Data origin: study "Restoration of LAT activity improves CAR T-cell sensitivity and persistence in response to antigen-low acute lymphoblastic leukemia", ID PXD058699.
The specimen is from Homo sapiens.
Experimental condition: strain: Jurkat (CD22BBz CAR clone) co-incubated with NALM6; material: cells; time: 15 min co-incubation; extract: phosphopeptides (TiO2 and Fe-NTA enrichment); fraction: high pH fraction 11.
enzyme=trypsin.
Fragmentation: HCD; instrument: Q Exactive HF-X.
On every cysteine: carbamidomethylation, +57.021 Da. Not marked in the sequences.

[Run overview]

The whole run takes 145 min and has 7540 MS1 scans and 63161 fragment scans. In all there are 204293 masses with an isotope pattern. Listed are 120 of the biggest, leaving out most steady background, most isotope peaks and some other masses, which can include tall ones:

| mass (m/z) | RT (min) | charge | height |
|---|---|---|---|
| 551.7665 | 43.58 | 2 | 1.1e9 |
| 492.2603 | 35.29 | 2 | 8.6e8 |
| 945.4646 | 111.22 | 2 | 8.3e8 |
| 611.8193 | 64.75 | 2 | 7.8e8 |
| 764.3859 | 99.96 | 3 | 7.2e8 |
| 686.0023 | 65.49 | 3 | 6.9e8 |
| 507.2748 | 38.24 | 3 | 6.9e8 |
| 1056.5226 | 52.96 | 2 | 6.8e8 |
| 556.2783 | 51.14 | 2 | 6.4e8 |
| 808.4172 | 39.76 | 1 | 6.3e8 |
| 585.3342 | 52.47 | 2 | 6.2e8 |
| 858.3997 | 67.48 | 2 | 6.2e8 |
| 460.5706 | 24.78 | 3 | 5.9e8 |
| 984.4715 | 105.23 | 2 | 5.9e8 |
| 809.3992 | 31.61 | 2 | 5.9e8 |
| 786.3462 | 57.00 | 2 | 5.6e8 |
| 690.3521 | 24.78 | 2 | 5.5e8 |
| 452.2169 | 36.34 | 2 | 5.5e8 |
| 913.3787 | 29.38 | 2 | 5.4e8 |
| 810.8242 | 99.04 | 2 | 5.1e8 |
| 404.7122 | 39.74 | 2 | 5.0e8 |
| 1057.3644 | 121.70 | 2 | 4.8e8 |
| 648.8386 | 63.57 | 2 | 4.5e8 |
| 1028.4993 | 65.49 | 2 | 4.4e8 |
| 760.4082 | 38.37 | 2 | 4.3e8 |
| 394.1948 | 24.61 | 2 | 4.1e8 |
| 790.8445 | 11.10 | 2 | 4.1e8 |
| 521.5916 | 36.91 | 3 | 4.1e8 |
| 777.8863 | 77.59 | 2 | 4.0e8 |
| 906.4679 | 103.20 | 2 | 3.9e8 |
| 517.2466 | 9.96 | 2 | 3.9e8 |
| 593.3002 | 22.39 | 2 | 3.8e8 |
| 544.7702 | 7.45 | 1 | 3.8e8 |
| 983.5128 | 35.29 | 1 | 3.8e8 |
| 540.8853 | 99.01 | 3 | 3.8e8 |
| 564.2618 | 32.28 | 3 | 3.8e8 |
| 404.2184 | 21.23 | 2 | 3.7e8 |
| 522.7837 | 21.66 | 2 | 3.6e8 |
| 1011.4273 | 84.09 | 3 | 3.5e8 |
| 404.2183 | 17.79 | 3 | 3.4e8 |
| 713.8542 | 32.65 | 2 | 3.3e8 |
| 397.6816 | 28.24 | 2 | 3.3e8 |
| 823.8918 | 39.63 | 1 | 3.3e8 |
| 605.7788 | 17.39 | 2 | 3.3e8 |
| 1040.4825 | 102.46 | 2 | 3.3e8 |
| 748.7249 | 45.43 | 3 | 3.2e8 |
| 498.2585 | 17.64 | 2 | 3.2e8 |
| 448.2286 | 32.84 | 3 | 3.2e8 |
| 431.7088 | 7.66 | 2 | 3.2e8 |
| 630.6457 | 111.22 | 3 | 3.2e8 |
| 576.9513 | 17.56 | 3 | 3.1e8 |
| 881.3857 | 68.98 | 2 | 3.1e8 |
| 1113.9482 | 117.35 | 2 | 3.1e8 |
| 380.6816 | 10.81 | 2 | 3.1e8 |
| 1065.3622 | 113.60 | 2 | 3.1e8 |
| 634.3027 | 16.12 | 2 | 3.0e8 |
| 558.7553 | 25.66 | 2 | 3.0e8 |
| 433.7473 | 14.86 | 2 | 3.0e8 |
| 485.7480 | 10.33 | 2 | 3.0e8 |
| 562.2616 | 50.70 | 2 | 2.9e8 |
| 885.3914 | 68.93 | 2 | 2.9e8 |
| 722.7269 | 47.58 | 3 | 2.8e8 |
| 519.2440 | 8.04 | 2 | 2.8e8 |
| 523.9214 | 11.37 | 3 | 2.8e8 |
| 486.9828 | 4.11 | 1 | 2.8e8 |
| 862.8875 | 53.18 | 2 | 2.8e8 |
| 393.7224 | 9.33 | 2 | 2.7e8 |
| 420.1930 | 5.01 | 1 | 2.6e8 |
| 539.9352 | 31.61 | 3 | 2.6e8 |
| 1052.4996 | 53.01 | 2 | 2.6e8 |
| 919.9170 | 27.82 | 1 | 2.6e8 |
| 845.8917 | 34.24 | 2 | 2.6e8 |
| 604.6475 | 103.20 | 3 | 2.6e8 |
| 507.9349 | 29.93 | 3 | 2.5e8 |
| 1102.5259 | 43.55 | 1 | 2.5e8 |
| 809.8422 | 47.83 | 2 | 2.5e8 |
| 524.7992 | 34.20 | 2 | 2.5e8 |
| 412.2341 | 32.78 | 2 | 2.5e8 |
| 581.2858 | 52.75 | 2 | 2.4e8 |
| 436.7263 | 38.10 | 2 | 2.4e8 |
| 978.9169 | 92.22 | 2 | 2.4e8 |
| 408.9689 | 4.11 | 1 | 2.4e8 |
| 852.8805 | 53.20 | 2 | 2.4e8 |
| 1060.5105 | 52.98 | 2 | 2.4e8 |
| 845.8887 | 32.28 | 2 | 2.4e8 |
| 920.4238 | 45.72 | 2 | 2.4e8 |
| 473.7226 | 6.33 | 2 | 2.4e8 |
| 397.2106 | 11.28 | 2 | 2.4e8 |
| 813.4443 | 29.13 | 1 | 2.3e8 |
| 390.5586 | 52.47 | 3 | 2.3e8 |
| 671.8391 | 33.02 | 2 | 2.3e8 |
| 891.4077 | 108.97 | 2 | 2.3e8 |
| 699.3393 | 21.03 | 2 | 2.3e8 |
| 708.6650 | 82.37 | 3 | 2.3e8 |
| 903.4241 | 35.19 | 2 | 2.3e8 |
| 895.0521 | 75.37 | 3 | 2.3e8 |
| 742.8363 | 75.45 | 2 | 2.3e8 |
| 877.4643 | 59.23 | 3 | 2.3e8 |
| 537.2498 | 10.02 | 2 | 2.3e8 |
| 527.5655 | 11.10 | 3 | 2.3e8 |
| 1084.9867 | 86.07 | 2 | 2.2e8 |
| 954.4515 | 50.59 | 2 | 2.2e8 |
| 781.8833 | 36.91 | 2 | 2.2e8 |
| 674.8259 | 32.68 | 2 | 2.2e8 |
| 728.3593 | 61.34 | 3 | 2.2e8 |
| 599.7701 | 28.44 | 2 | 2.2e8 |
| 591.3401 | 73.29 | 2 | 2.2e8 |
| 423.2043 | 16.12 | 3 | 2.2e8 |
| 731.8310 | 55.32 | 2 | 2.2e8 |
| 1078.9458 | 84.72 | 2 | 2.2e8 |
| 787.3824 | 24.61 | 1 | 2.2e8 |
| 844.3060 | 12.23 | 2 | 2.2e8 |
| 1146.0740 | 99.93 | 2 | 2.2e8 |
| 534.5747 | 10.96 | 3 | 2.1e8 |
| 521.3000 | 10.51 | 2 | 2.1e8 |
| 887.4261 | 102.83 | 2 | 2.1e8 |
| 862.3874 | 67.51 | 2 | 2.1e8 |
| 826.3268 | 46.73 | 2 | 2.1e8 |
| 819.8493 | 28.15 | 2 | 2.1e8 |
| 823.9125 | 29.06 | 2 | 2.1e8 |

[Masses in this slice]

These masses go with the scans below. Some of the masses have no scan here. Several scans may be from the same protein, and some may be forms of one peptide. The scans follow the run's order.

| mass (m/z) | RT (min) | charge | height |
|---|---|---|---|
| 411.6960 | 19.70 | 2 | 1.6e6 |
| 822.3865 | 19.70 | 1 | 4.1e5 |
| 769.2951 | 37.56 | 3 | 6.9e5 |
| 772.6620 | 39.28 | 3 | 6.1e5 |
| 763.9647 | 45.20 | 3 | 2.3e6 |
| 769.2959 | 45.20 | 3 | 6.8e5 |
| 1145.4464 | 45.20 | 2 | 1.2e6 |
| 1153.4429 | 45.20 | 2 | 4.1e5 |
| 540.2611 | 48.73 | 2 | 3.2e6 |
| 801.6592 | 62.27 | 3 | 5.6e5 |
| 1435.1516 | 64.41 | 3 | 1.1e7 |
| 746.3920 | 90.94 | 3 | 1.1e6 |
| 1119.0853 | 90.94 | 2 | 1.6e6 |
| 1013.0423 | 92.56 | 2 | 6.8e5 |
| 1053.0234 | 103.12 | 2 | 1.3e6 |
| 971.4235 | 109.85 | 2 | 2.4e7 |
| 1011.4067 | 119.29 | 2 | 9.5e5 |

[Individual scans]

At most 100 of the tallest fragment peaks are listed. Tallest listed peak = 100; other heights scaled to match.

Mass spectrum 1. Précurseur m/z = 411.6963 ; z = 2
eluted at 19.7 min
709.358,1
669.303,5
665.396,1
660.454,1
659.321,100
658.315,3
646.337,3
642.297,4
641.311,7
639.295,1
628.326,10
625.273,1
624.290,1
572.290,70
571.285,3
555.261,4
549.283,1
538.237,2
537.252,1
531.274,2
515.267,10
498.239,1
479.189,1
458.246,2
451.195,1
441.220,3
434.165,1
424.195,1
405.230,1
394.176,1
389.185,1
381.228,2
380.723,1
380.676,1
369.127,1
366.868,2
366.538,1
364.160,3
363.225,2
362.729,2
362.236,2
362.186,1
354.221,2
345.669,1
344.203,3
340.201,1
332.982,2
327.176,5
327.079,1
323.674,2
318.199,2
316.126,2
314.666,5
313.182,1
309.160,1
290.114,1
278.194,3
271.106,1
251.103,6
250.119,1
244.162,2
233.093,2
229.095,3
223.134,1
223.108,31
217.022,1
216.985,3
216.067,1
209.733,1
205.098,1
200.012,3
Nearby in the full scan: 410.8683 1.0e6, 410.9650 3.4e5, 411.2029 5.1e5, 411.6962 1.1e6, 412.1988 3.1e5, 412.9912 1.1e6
ID: YSGGNYR[Label:13C(6)]
How sure: confident
Protein: RNA-binding protein 3 (RBM3, P98179)
Ion assignments:
223.11 → a2
229.10 → internal GGN
233.09 → b2-H2O
251.10 → b2
290.11 → b3-H2O
316.13 → internal SGGN
327.18 → y2-NH3
344.20 → y2
441.22 → y3-NH3
451.20 → a5
458.25 → y3
479.19 → b5
498.24 → y4-NH3
515.27 → y4
555.26 → y5-NH3
572.29 → y5
641.31 → y6-H2O
642.30 → y6-NH3
659.32 → y6

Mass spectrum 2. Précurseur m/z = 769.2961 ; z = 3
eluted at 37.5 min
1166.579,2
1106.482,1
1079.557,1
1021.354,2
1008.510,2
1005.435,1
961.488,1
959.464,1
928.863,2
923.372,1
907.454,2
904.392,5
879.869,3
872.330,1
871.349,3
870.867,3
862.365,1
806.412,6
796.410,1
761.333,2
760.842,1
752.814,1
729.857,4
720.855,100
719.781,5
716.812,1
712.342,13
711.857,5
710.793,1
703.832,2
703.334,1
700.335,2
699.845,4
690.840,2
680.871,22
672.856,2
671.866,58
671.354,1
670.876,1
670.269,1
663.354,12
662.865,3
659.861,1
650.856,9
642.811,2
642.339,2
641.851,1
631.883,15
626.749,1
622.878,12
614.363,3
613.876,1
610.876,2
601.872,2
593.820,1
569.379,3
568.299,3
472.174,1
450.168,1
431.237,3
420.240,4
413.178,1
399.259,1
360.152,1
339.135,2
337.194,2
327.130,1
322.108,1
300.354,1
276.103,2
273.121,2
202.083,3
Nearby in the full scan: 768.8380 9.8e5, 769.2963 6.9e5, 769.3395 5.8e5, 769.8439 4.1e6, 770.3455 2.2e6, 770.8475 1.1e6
ID: SSM[Oxidation]QPDNSS[Phospho]DSDYDLHGAQR
How sure: unlikely
Alternatives: SSM[Oxidation]QPDNSSDS[Phospho]DYDLHGAQR [unlikely]; SSM[Oxidation]QPDNS[Phospho]SDSDYDLHGAQR [unlikely]
The doubt is over which residue is modified.
Protein: T-cell surface glycoprotein CD5 (CD5, P06127)
Ion assignments under the best match:
322.11 → b3
431.24 → y4
450.17 → b4
568.30 → y5
716.81 → y13-H3PO4^2
796.41 → y7
879.87 → y16-H3PO4^2
928.86 → y16^2
959.46 → y8

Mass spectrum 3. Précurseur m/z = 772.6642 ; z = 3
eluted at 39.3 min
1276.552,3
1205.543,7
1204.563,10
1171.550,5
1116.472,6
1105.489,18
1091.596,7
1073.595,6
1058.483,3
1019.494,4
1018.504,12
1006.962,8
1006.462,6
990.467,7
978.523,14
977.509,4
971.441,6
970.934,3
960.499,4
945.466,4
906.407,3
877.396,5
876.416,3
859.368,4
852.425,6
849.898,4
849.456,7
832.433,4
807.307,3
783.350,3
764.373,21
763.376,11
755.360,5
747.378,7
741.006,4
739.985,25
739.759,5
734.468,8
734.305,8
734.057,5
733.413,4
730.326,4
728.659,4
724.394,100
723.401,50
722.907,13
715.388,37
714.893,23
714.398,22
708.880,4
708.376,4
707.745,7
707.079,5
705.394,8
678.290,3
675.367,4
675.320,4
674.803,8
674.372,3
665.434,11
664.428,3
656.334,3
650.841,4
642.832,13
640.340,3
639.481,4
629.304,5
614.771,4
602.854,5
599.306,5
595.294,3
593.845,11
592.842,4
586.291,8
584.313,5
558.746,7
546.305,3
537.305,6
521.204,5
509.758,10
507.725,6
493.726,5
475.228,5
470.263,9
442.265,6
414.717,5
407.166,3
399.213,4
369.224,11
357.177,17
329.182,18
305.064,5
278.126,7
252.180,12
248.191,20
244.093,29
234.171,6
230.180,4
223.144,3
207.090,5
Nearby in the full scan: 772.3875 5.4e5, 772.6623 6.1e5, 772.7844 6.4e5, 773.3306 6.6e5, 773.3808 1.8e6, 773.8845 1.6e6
ID: S[Phospho]HAENPTASHVDNEYSQPPR
How sure: probable
Protein: T-cell surface glycoprotein CD5 (CD5, P06127)
Ion assignments:
207.09 → b2-H3PO4
278.13 → b3-H3PO4
305.06 → b2
369.22 → y3
407.17 → b4-H3PO4
507.73 → b10-H3PO4^2
521.20 → b5-H3PO4
584.31 → y5
614.77 → b12-H3PO4^2
747.38 → y6
876.42 → y7
877.40 → b9-H3PO4
906.41 → y16^2
970.93 → y17^2
971.44 → y17^2+i
990.47 → y8
1006.46 → y18^2
1006.96 → y18^2+i
1105.49 → y9
1204.56 → y10

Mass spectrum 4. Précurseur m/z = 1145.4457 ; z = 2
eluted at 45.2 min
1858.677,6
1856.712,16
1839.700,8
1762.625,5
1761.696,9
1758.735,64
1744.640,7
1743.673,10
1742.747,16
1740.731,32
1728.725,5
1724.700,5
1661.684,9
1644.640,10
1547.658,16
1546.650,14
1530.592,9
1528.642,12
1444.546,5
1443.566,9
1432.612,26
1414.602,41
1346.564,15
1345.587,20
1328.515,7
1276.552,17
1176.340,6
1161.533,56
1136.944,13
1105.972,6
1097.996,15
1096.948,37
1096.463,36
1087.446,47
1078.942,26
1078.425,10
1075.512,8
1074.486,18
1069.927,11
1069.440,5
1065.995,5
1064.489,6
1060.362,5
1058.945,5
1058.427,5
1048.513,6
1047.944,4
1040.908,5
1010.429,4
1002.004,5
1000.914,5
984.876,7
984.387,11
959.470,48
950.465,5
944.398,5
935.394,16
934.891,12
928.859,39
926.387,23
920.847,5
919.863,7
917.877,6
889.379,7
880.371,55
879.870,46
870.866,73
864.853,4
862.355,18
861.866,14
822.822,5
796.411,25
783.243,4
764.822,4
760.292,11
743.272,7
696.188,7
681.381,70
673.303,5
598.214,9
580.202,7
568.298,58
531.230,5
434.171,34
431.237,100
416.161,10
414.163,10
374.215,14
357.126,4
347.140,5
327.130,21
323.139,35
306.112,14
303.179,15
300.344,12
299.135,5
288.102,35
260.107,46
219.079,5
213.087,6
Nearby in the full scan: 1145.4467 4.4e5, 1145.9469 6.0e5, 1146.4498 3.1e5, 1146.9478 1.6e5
ID: SSMQPDNSS[Phospho]DSDYDLHGAQR
How sure: probable
Protein: T-cell surface glycoprotein CD5 (CD5, P06127)
Ion assignments:
213.09 → internal PD
219.08 → internal SM
260.11 → internal MQ
288.10 → b3-H2O
303.18 → y2
306.11 → b3
327.13 → internal PDN
347.14 → internal SMQ
374.22 → y3
414.16 → internal PDNS
416.16 → b4-H2O
431.24 → y4
434.17 → b4
531.23 → b5
568.30 → y5
673.30 → y12-H3PO4^2
681.38 → y6
696.19 → internal PDNSS[Phospho]D
743.27 → b7-NH3
760.29 → b7
796.41 → y7
822.82 → y14^2
879.87 → y16-H3PO4^2
880.37 → y16-H3PO4^2+i
919.86 → y16-H2O^2
928.86 → y16^2
959.47 → y8
984.39 → y17-NH3^2
1058.43 → y18^2
1074.49 → y9
1096.46 → precursor-H3PO4^2
1136.94 → precursor-NH3^2
1161.53 → y10
1276.55 → y11
1345.59 → y12-H3PO4
1432.61 → y13-H3PO4
1443.57 → y12
1530.59 → y13
1546.65 → y14-H3PO4
1547.66 → y14-H3PO4+i
1644.64 → y14
1661.68 → y15-H3PO4
1758.74 → y16-H3PO4
1761.70 → b16-H3PO4
1839.70 → y16-NH3
1856.71 → y16

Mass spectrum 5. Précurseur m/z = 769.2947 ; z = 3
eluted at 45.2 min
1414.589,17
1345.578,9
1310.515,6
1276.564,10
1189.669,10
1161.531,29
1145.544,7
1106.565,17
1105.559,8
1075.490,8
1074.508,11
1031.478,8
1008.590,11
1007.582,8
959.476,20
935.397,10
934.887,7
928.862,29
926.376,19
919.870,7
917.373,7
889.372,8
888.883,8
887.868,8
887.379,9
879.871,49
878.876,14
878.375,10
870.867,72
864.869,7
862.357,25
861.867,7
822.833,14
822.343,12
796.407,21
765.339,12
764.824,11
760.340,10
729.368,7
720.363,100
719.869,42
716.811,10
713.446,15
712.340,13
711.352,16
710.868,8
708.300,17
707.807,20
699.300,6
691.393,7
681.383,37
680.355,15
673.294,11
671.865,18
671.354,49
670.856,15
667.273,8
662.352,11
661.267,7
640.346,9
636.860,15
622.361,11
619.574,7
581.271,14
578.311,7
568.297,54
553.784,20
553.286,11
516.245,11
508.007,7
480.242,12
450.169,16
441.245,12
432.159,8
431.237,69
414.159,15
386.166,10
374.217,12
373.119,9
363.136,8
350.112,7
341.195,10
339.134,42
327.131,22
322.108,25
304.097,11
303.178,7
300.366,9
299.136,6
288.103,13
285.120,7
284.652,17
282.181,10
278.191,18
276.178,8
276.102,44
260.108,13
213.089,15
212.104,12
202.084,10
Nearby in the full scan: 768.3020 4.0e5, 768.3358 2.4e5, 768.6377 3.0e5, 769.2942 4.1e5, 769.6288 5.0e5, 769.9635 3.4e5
Compared with scan 4, this peptide measures about 15.99 Da heavier. Recurring here: that scan's y6, y7, y8, y9, y10, y11, y14^2 and y16^2.
ID: SSM[Oxidation]QPDNSS[Phospho]DSDYDLHGAQR
How sure: likely
Alternatives: SSM[Oxidation]QPDNS[Phospho]SDSDYDLHGAQR [unlikely]
The doubt is over which residue is modified.
Protein: T-cell surface glycoprotein CD5 (CD5, P06127)
Ion assignments under the best match:
284.65 → y5^2
303.18 → y2
304.10 → b3-H2O
322.11 → b3
327.13 → internal PDN
341.20 → y6^2
363.14 → internal SM[Oxidation]Q
374.22 → y3
386.17 → b4-CH4SO
431.24 → y4
432.16 → b4-H2O
450.17 → b4
480.24 → y8^2
568.30 → y5
581.27 → y10^2
673.29 → y12-H3PO4^2
681.38 → y6
716.81 → y13-H3PO4^2
796.41 → y7
822.83 → y14^2
879.87 → y16-H3PO4^2
928.86 → y16^2
959.48 → y8
1074.51 → y9
1161.53 → y10
1276.56 → y11
1345.58 → y12-H3PO4

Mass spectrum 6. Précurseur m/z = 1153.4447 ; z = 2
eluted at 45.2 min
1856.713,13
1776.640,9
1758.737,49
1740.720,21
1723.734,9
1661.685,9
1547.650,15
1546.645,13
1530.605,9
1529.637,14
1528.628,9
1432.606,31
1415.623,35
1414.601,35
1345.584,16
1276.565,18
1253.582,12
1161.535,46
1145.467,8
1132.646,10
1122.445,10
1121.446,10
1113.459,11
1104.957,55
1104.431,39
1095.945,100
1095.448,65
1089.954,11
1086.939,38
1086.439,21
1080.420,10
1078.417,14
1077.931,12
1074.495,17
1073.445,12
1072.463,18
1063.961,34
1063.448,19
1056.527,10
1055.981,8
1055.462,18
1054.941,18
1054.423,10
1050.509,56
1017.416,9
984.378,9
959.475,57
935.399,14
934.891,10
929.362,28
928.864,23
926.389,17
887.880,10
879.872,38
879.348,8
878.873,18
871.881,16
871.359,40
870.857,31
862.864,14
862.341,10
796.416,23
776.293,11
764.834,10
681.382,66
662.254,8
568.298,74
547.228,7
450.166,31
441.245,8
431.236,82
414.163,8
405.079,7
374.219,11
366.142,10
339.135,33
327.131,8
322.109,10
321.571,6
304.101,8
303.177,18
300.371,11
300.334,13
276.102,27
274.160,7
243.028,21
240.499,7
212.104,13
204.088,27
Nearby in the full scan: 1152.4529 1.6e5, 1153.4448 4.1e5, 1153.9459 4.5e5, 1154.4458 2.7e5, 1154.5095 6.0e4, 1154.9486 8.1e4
Compared with scan 4, the neutral mass is about 16.00 Da heavier. Recurring here: that scan's y7, y8, y9, y10, y11, y13, y16 and y16^2. Moved by the same mass: scan 4's b3 to 322.11, b4 to 450.17, b5 to 547.23, b7 to 776.29.
ID: SSM[Oxidation]QPDNSS[Phospho]DSDYDLHGAQR
How sure: probable
Alternatives: SSM[Oxidation]QPDNS[Phospho]SDSDYDLHGAQR [unlikely]
The doubt is over which residue is modified.
Protein: T-cell surface glycoprotein CD5 (CD5, P06127)
Ion assignments under the best match:
303.18 → y2
304.10 → b3-H2O
322.11 → b3
327.13 → internal PDN
374.22 → y3
414.16 → internal PDNS
431.24 → y4
450.17 → b4
547.23 → b5
568.30 → y5
662.25 → b6
681.38 → y6
776.29 → b7
796.42 → y7
879.87 → y16-H3PO4^2
928.86 → y16^2
929.36 → y16^2+i
959.48 → y8
984.38 → y17-NH3^2
1017.42 → y18-H3PO4^2
1074.50 → y9
1104.43 → precursor-H3PO4^2
1121.45 → precursor-CH4SO^2
1161.54 → y10
1276.57 → y11
1345.58 → y12-H3PO4
1432.61 → y13-H3PO4
1530.61 → y13
1546.65 → y14-H3PO4
1547.65 → y14-H3PO4+i
1661.69 → y15-H3PO4
1758.74 → y16-H3PO4
1856.71 → y16

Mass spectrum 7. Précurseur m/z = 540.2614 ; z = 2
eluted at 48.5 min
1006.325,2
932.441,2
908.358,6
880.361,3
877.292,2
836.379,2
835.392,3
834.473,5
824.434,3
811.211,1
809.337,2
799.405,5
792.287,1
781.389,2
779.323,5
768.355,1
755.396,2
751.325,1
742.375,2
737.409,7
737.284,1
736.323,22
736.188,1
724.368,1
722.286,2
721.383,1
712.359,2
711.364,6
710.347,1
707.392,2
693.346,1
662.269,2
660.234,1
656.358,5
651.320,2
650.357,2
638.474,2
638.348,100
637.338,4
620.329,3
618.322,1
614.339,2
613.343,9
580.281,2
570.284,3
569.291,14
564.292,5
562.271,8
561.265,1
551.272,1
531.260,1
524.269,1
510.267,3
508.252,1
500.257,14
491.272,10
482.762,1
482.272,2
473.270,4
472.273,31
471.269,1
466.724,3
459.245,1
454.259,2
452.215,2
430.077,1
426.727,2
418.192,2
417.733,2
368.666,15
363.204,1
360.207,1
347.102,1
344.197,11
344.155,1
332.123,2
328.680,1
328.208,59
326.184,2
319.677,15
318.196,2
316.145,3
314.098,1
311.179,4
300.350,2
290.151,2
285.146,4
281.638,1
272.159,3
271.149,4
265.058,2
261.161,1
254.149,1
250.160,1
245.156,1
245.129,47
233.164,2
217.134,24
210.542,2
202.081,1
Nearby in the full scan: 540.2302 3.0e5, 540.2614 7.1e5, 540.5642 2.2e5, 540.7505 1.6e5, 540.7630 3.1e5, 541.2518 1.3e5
ID: FPVPS[Phospho]PGHR[Label:13C(6)]
How sure: confident
Protein: WAS/WASL-interacting protein family member 1 (WIPF1, O43516)
Ion assignments:
217.13 → a2
245.13 → b2
265.06 → internal PS[Phospho]
271.15 → y5-H3PO4^2
318.20 → y2
319.68 → y6-H3PO4^2
326.18 → b3-H2O
344.20 → b3
368.67 → y6^2
417.73 → y8-H3PO4^2
454.26 → y4-H2O
466.72 → y8^2
472.27 → y4
491.27 → precursor-H3PO4^2
510.27 → b5-H3PO4
531.26 → precursor-H2O^2
638.35 → y6-H3PO4
736.32 → y6
737.41 → y7-H3PO4
834.47 → y8-H3PO4
835.39 → y7
932.44 → y8

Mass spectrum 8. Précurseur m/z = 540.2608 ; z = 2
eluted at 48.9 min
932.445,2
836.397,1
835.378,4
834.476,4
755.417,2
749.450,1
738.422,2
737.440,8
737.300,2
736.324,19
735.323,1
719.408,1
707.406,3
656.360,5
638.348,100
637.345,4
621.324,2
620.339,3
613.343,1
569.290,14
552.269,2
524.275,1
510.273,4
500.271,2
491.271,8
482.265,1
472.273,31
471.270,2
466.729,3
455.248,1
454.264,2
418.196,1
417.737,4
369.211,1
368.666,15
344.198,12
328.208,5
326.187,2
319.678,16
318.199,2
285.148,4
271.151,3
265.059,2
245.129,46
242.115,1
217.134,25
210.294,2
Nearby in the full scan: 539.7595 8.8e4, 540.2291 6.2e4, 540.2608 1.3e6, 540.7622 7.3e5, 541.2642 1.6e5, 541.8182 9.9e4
Same precursor as scan 7 and at about the same time. The peaks in common include scan 7's b2, b3, y2, y4, y6, y6^2, y8 and y8^2.
ID: FPVPS[Phospho]PGHR[Label:13C(6)]
How sure: confident
Protein: WAS/WASL-interacting protein family member 1 (WIPF1, O43516)
Ion assignments:
217.13 → a2
245.13 → b2
265.06 → internal PS[Phospho]
271.15 → y5-H3PO4^2
318.20 → y2
319.68 → y6-H3PO4^2
326.19 → b3-H2O
344.20 → b3
368.67 → y6^2
369.21 → y7-H3PO4^2
417.74 → y8-H3PO4^2
418.20 → y7^2
454.26 → y4-H2O
455.25 → y4-NH3
466.73 → y8^2
472.27 → y4
491.27 → precursor-H3PO4^2
510.27 → b5-H3PO4
638.35 → y6-H3PO4
736.32 → y6
834.48 → y8-H3PO4
932.45 → y8

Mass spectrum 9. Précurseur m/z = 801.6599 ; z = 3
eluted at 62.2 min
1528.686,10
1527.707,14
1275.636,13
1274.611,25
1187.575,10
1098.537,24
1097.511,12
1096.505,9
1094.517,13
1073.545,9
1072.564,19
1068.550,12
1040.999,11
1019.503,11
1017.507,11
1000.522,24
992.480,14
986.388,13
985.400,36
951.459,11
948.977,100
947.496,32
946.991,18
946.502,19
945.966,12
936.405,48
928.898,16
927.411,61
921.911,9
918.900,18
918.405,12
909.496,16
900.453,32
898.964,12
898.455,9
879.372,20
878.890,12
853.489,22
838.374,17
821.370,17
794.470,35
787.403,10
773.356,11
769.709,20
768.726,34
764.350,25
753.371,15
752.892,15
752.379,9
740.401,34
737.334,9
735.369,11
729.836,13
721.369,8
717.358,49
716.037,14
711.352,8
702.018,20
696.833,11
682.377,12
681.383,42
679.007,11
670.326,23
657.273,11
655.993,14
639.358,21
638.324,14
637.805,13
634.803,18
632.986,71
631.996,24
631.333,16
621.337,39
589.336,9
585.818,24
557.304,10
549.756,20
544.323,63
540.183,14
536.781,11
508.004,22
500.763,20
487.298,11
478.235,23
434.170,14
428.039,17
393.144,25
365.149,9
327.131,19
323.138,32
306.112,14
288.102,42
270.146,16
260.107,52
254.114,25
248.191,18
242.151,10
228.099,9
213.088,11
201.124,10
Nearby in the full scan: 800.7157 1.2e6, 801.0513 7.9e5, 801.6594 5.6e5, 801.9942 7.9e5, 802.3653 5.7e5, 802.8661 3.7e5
Relative to scan 4, the neutral mass is about 113.08 Da heavier. The peaks in common include scan 4's b3 and b4. Moved by the same mass: scan 4's y3 to 487.30 (y4 here), y4 to 544.32 (y5 here), y5 to 681.38 (y6 here), y6 to 794.47 (y7 here), y7 to 909.50 (y8 here).
ID: SSMQPDNSS[Phospho]DSDYDLHGAQRL
How sure: probable
Alternatives: SSMQPDNS[Phospho]SDSDYDLHGAQRL [unlikely]
The doubt is over which residue is modified.
Protein: T-cell surface glycoprotein CD5 (CD5, P06127)
Ion assignments under the best match:
288.10 → b3-H2O
306.11 → b3
327.13 → internal PDN
434.17 → b4
487.30 → y4
536.78 → y9^2
544.32 → y5
637.81 → y11^2
681.38 → y6
729.84 → y13-H3PO4^2
773.36 → y14-H3PO4^2
794.47 → y7
879.37 → y15^2
909.50 → y8
936.41 → y17-H3PO4^2
985.40 → y17^2
1072.56 → y9
1187.58 → y10
1274.61 → y11

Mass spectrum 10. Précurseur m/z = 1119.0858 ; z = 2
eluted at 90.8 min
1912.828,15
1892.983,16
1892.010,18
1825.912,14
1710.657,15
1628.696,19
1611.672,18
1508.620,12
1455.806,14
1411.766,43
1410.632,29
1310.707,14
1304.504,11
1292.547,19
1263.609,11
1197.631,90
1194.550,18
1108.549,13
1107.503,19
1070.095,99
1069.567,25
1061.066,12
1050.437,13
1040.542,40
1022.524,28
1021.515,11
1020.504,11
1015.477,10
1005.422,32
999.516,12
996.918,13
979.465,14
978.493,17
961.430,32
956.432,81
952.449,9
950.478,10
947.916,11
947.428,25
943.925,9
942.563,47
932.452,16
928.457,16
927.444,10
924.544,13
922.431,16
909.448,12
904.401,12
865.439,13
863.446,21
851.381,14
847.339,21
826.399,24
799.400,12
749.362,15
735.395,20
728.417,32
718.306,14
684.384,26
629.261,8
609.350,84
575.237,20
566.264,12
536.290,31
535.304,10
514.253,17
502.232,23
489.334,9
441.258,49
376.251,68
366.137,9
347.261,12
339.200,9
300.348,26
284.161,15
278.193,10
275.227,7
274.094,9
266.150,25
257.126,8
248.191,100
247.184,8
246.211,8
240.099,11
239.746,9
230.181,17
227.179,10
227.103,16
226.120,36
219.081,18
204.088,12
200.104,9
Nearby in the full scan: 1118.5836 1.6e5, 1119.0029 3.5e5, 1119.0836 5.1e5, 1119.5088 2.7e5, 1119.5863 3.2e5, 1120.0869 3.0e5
ID: K[Label:2H(4)]LS[Phospho]GDQITLPTTVDYSSVPK[Label:2H(4)]
How sure: probable
Protein: Receptor-binding cancer antigen expressed on SiSo cells (EBAG9, O00559)
Ion assignments:
230.18 → y2-H2O
246.21 → b2
248.19 → y2
266.15 → internal SVP-H2O
284.16 → internal SVP
347.26 → y3
684.38 → y6
728.42 → b7-H3PO4
799.40 → y7
826.40 → b7
909.45 → b8-H2O
927.44 → b8
942.56 → b9-H3PO4
999.52 → y9
1022.52 → b9-H2O
1040.54 → b9
1070.10 → precursor-H3PO4^2
1197.63 → y11
1310.71 → y12
1411.77 → y13
1455.81 → b14-H3PO4
1892.01 → b18-H3PO4

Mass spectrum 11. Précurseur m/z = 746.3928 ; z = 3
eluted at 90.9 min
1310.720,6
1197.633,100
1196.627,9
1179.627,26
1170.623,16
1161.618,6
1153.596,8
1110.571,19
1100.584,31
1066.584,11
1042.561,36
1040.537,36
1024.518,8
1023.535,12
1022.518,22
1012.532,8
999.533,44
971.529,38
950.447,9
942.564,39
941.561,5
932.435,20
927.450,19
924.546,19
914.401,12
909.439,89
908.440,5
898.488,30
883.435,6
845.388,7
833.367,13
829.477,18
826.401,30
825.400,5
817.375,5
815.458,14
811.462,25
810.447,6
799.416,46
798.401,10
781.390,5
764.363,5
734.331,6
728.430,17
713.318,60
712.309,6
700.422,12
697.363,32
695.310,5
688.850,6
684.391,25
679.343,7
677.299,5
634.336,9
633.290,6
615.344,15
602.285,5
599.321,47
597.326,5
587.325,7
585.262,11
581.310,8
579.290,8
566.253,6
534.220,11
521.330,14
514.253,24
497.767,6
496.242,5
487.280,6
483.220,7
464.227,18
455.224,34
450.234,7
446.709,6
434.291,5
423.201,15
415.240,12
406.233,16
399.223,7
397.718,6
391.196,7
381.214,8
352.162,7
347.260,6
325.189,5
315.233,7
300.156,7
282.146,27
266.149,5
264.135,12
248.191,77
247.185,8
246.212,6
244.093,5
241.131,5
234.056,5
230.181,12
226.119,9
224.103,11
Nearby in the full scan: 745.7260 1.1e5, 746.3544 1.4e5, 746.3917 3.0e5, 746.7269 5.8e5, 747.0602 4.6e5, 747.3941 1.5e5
Same neutral mass as scan 10, in a different charge state and at about the same time. Shared peaks include scan 10's b9, y2, y3, y6, y7, y9, y11 and y12.
ID: K[Label:2H(4)]LS[Phospho]GDQITLPTTVDYSSVPK[Label:2H(4)]
How sure: confident
Protein: Receptor-binding cancer antigen expressed on SiSo cells (EBAG9, O00559)
Ion assignments:
230.18 → y2-H2O
244.09 → internal DQ
246.21 → b2
248.19 → y2
282.15 → internal PTT-H2O
300.16 → internal PTT
315.23 → b3-H3PO4
347.26 → y3
399.22 → internal PTTV
415.24 → b8-H3PO4^2
434.29 → y4
455.22 → b8-H2O^2
464.23 → b8^2
487.28 → b5-H3PO4
514.25 → internal PTTVD
521.33 → y5
585.26 → b5
599.32 → y11^2
615.34 → b6-H3PO4
684.39 → y6
695.31 → b6-H2O
713.32 → b6
728.43 → b7-H3PO4
799.42 → y7
826.40 → b7
829.48 → b8-H3PO4
898.49 → y8
909.44 → b8-H2O
927.45 → b8
942.56 → b9-H3PO4
999.53 → y9
1022.52 → b9-H2O
1040.54 → b9
1100.58 → y10
1179.63 → y11-H2O
1197.63 → y11
1310.72 → y12

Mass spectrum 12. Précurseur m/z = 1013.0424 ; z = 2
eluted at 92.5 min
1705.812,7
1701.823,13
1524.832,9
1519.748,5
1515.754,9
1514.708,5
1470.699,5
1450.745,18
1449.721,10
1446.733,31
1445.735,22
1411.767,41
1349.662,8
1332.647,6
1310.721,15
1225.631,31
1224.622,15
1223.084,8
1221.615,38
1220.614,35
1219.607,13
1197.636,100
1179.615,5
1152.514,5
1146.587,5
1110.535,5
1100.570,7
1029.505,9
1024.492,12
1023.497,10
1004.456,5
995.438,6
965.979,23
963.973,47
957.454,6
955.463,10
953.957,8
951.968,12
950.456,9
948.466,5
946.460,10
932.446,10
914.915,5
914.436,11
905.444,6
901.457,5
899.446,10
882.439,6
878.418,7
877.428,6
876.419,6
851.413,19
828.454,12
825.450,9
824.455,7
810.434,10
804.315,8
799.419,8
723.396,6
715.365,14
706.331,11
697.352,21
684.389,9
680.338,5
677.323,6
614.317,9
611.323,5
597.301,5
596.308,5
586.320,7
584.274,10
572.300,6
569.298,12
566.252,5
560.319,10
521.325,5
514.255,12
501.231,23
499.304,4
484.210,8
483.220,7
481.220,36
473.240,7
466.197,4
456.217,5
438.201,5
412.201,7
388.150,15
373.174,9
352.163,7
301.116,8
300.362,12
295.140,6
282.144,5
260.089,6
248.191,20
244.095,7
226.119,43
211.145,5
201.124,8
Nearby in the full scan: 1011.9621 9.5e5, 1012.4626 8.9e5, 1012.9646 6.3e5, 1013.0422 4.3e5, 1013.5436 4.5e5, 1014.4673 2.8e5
Relative to scan 11, the neutral mass is about 212.09 Da lighter. Shared peaks include that scan's y2, y5, y6, y7, y11 and y12. Moved by the same mass: scan 11's b5 to 373.17 (b4 here), b6 to 501.23 (b5 here), b7 to 614.32 (b6 here), b8 to 715.37 (b7 here), b9 to 828.45 (b8 here).
ID: LSGDQITLPTTVDYSSVPK[Label:2H(4)]
How sure: confident
Protein: Receptor-binding cancer antigen expressed on SiSo cells (EBAG9, O00559)
Ion assignments:
201.12 → b2
248.19 → y2
260.09 → internal SGD
301.12 → internal GDQ
373.17 → b4
388.15 → internal SGDQ
473.24 → a5
483.22 → b5-H2O
484.21 → b5-NH3
501.23 → b5
514.26 → internal PTTVD
521.33 → y5
586.32 → a6
596.31 → b6-H2O
614.32 → b6
684.39 → y6
697.35 → b7-H2O
715.37 → b7
799.42 → y7
810.43 → b8-H2O
828.45 → b8
1179.62 → y11-H2O
1197.64 → y11
1310.72 → y12
1411.77 → y13

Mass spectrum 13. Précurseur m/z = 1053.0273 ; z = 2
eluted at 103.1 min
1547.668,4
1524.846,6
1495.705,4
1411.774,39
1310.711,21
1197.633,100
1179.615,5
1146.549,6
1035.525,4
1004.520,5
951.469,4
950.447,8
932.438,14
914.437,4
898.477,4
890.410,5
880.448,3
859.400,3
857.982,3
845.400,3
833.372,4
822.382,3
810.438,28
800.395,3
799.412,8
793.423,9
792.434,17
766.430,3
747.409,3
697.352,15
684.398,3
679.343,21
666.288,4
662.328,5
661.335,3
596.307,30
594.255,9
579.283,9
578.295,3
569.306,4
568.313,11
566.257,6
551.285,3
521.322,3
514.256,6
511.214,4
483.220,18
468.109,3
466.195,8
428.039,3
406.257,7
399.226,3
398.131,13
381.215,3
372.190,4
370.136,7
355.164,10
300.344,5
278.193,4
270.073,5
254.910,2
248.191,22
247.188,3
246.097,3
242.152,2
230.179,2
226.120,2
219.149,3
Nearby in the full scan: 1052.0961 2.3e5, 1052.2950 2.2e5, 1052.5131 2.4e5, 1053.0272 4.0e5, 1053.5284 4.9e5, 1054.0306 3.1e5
Relative to scan 12, the neutral mass is about 79.97 Da heavier. Shared peaks include scan 12's y2, y5, y6, y7, y11, y12 and y13.
ID: LS[Phospho]GDQITLPTTVDYSSVPK[Label:2H(4)]
How sure: confident
Protein: Receptor-binding cancer antigen expressed on SiSo cells (EBAG9, O00559)
Ion assignments:
230.18 → y2-H2O
248.19 → y2
355.16 → b4-H3PO4
399.23 → internal PTTV
468.11 → internal S[Phospho]GDQ
483.22 → b5-H3PO4
521.32 → y5
596.31 → b6-H3PO4
684.40 → y6
697.35 → b7-H3PO4
799.41 → y7
810.44 → b8-H3PO4
890.41 → b8-H2O
898.48 → y8
1179.62 → y11-H2O
1197.63 → y11
1310.71 → y12
1411.77 → y13
1524.85 → y14

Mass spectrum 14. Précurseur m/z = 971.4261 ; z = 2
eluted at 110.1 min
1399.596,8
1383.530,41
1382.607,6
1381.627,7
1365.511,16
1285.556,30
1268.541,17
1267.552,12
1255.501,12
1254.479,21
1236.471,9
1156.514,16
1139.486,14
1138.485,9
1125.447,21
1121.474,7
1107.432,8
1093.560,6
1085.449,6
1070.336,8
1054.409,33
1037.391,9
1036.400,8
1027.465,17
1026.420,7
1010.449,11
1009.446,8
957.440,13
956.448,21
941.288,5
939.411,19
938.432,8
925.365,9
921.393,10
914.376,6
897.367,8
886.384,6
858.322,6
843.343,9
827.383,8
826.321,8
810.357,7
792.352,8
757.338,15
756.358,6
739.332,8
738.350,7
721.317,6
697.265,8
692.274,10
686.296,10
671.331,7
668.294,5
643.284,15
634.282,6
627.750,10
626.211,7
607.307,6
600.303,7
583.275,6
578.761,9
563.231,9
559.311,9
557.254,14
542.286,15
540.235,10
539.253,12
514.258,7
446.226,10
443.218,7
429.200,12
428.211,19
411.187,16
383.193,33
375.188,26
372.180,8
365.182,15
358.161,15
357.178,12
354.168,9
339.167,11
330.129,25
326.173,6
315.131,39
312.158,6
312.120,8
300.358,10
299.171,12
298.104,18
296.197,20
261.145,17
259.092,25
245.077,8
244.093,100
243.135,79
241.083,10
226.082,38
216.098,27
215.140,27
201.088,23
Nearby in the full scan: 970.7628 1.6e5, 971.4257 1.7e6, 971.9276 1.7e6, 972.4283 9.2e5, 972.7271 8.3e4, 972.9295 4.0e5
ID: ITVNGDS[Phospho]SAEAEELANEI
How sure: possible
Alternatives: ITVNGDSS[Phospho]AEAEELANEI [possible]
The doubt is over which residue is modified.
Protein: N-alpha-acetyltransferase 15, NatA auxiliary subunit (NAA15, Q9BXJ9)
Ion assignments under the best match:
215.14 → b2
243.14 → y2-H2O
261.15 → y2
296.20 → b3-H2O
299.17 → internal LAN
312.12 → internal EAE-H2O
315.13 → internal ANE
330.13 → internal EAE
354.17 → internal EEL-H2O
357.18 → y3-H2O
358.16 → y3-NH3
372.18 → internal EEL
375.19 → y3
428.21 → y4-H2O
429.20 → y4-NH3
443.22 → internal AEEL
446.23 → y4
542.29 → y5-NH3
559.31 → y5
583.28 → b6-NH3
600.30 → b6
671.33 → y6-NH3
756.36 → b8-H3PO4
827.38 → b9-H3PO4
897.37 → a9
925.37 → b9
956.45 → b10-H3PO4
1026.42 → a10
1027.47 → b11-H3PO4
1036.40 → b10-H2O
1037.39 → b10-NH3
1054.41 → b10
1107.43 → b11-H2O
1125.45 → b11
1156.51 → b12-H3PO4
1236.47 → b12-H2O
1254.48 → b12
1285.56 → b13-H3PO4
1365.51 → b13-H2O
1383.53 → b13

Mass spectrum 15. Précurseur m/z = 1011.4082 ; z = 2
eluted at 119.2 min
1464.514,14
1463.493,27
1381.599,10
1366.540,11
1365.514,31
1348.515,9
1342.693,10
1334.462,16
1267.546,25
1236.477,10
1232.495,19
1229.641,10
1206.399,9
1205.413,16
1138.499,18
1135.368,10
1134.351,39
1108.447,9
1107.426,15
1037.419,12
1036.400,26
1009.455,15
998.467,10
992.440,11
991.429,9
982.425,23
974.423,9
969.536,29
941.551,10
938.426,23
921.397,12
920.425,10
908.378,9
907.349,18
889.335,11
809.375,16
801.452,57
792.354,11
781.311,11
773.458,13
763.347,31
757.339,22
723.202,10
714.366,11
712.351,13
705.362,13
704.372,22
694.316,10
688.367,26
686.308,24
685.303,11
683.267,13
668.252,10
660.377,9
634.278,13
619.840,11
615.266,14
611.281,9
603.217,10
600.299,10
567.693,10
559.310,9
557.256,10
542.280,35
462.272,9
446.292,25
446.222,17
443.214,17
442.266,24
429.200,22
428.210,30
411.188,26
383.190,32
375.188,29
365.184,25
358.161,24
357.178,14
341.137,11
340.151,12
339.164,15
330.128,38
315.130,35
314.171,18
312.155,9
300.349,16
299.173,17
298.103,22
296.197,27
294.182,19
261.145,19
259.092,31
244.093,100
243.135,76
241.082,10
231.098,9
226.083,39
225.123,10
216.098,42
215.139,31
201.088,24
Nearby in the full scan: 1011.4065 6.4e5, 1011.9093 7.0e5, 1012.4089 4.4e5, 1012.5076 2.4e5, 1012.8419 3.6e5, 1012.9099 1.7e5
ID: ITVNGDS[Phospho]S[Phospho]AEAEELANEI
How sure: probable
Alternatives: IT[Phospho]VNGDSS[Phospho]AEAEELANEI [unlikely]
The doubt is over which residue is modified.
Protein: N-alpha-acetyltransferase 15, NatA auxiliary subunit (NAA15, Q9BXJ9)
Ion assignments under the best match:
215.14 → b2
243.14 → y2-H2O
261.15 → y2
296.20 → b3-H2O
299.17 → internal LAN
314.17 → internal ELA
315.13 → internal ANE
330.13 → internal EAE
357.18 → y3-H2O
358.16 → y3-NH3
375.19 → y3
428.21 → y4-H2O
429.20 → y4-NH3
443.21 → internal AEEL
446.22 → y4
542.28 → y5-NH3
559.31 → y5
600.30 → b6
907.35 → b9-H3PO4
1036.40 → b10-H3PO4
1107.43 → b11-H3PO4
1205.41 → b11
1236.48 → b12-H3PO4
1334.46 → b12
1365.51 → b13-H3PO4
1463.49 → b13

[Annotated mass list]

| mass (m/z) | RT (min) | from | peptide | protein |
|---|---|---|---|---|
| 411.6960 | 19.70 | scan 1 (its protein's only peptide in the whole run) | YSGGNYR[Label:13C(6)] | RBM3 (rests on one peptide) |
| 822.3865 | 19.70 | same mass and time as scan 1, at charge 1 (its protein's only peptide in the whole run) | YSGGNYR[Label:13C(6)] | RBM3 (rests on one peptide) |
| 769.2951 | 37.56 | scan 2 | SSM[Oxidation]QPDNSS[Phospho]DSDYDLHGAQR (site uncertain) | CD5 |
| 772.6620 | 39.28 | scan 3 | S[Phospho]HAENPTASHVDNEYSQPPR | CD5 |
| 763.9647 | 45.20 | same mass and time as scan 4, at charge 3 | SSMQPDNSS[Phospho]DSDYDLHGAQR | CD5 |
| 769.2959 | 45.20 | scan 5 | SSM[Oxidation]QPDNSS[Phospho]DSDYDLHGAQR (site uncertain) | CD5 |
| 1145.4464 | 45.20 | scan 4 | SSMQPDNSS[Phospho]DSDYDLHGAQR | CD5 |
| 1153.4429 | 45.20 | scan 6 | SSM[Oxidation]QPDNSS[Phospho]DSDYDLHGAQR (site uncertain) | CD5 |
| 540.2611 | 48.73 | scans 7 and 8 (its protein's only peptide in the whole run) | FPVPS[Phospho]PGHR[Label:13C(6)] | WIPF1 (rests on one peptide) |
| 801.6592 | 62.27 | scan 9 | SSMQPDNSS[Phospho]DSDYDLHGAQRL (site uncertain) | CD5 |
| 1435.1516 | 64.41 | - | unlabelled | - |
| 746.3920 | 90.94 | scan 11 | K[Label:2H(4)]LS[Phospho]GDQITLPTTVDYSSVPK[Label:2H(4)] | EBAG9 |
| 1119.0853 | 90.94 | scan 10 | K[Label:2H(4)]LS[Phospho]GDQITLPTTVDYSSVPK[Label:2H(4)] | EBAG9 |
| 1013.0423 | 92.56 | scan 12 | LSGDQITLPTTVDYSSVPK[Label:2H(4)] | EBAG9 |
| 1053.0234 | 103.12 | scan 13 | LS[Phospho]GDQITLPTTVDYSSVPK[Label:2H(4)] | EBAG9 |
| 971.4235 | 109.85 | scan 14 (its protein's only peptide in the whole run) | ITVNGDS[Phospho]SAEAEELANEI (site uncertain) | NAA15 (rests on one peptide) |
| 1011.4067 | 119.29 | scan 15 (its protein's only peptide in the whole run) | ITVNGDS[Phospho]S[Phospho]AEAEELANEI (site uncertain) | NAA15 (rests on one peptide) |

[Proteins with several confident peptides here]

- Scans 2, 3, 4, 5, 6 and 9: 3 peptides of T-cell surface glycoprotein CD5 (CD5, P06127). These scans cover residues 439-458 and 475-495 of its 495 residues.
- Scans 10, 11, 12 and 13: 2 peptides of Receptor-binding cancer antigen expressed on SiSo cells (EBAG9, O00559). These scans cover residues 34-53 of its 213 residues.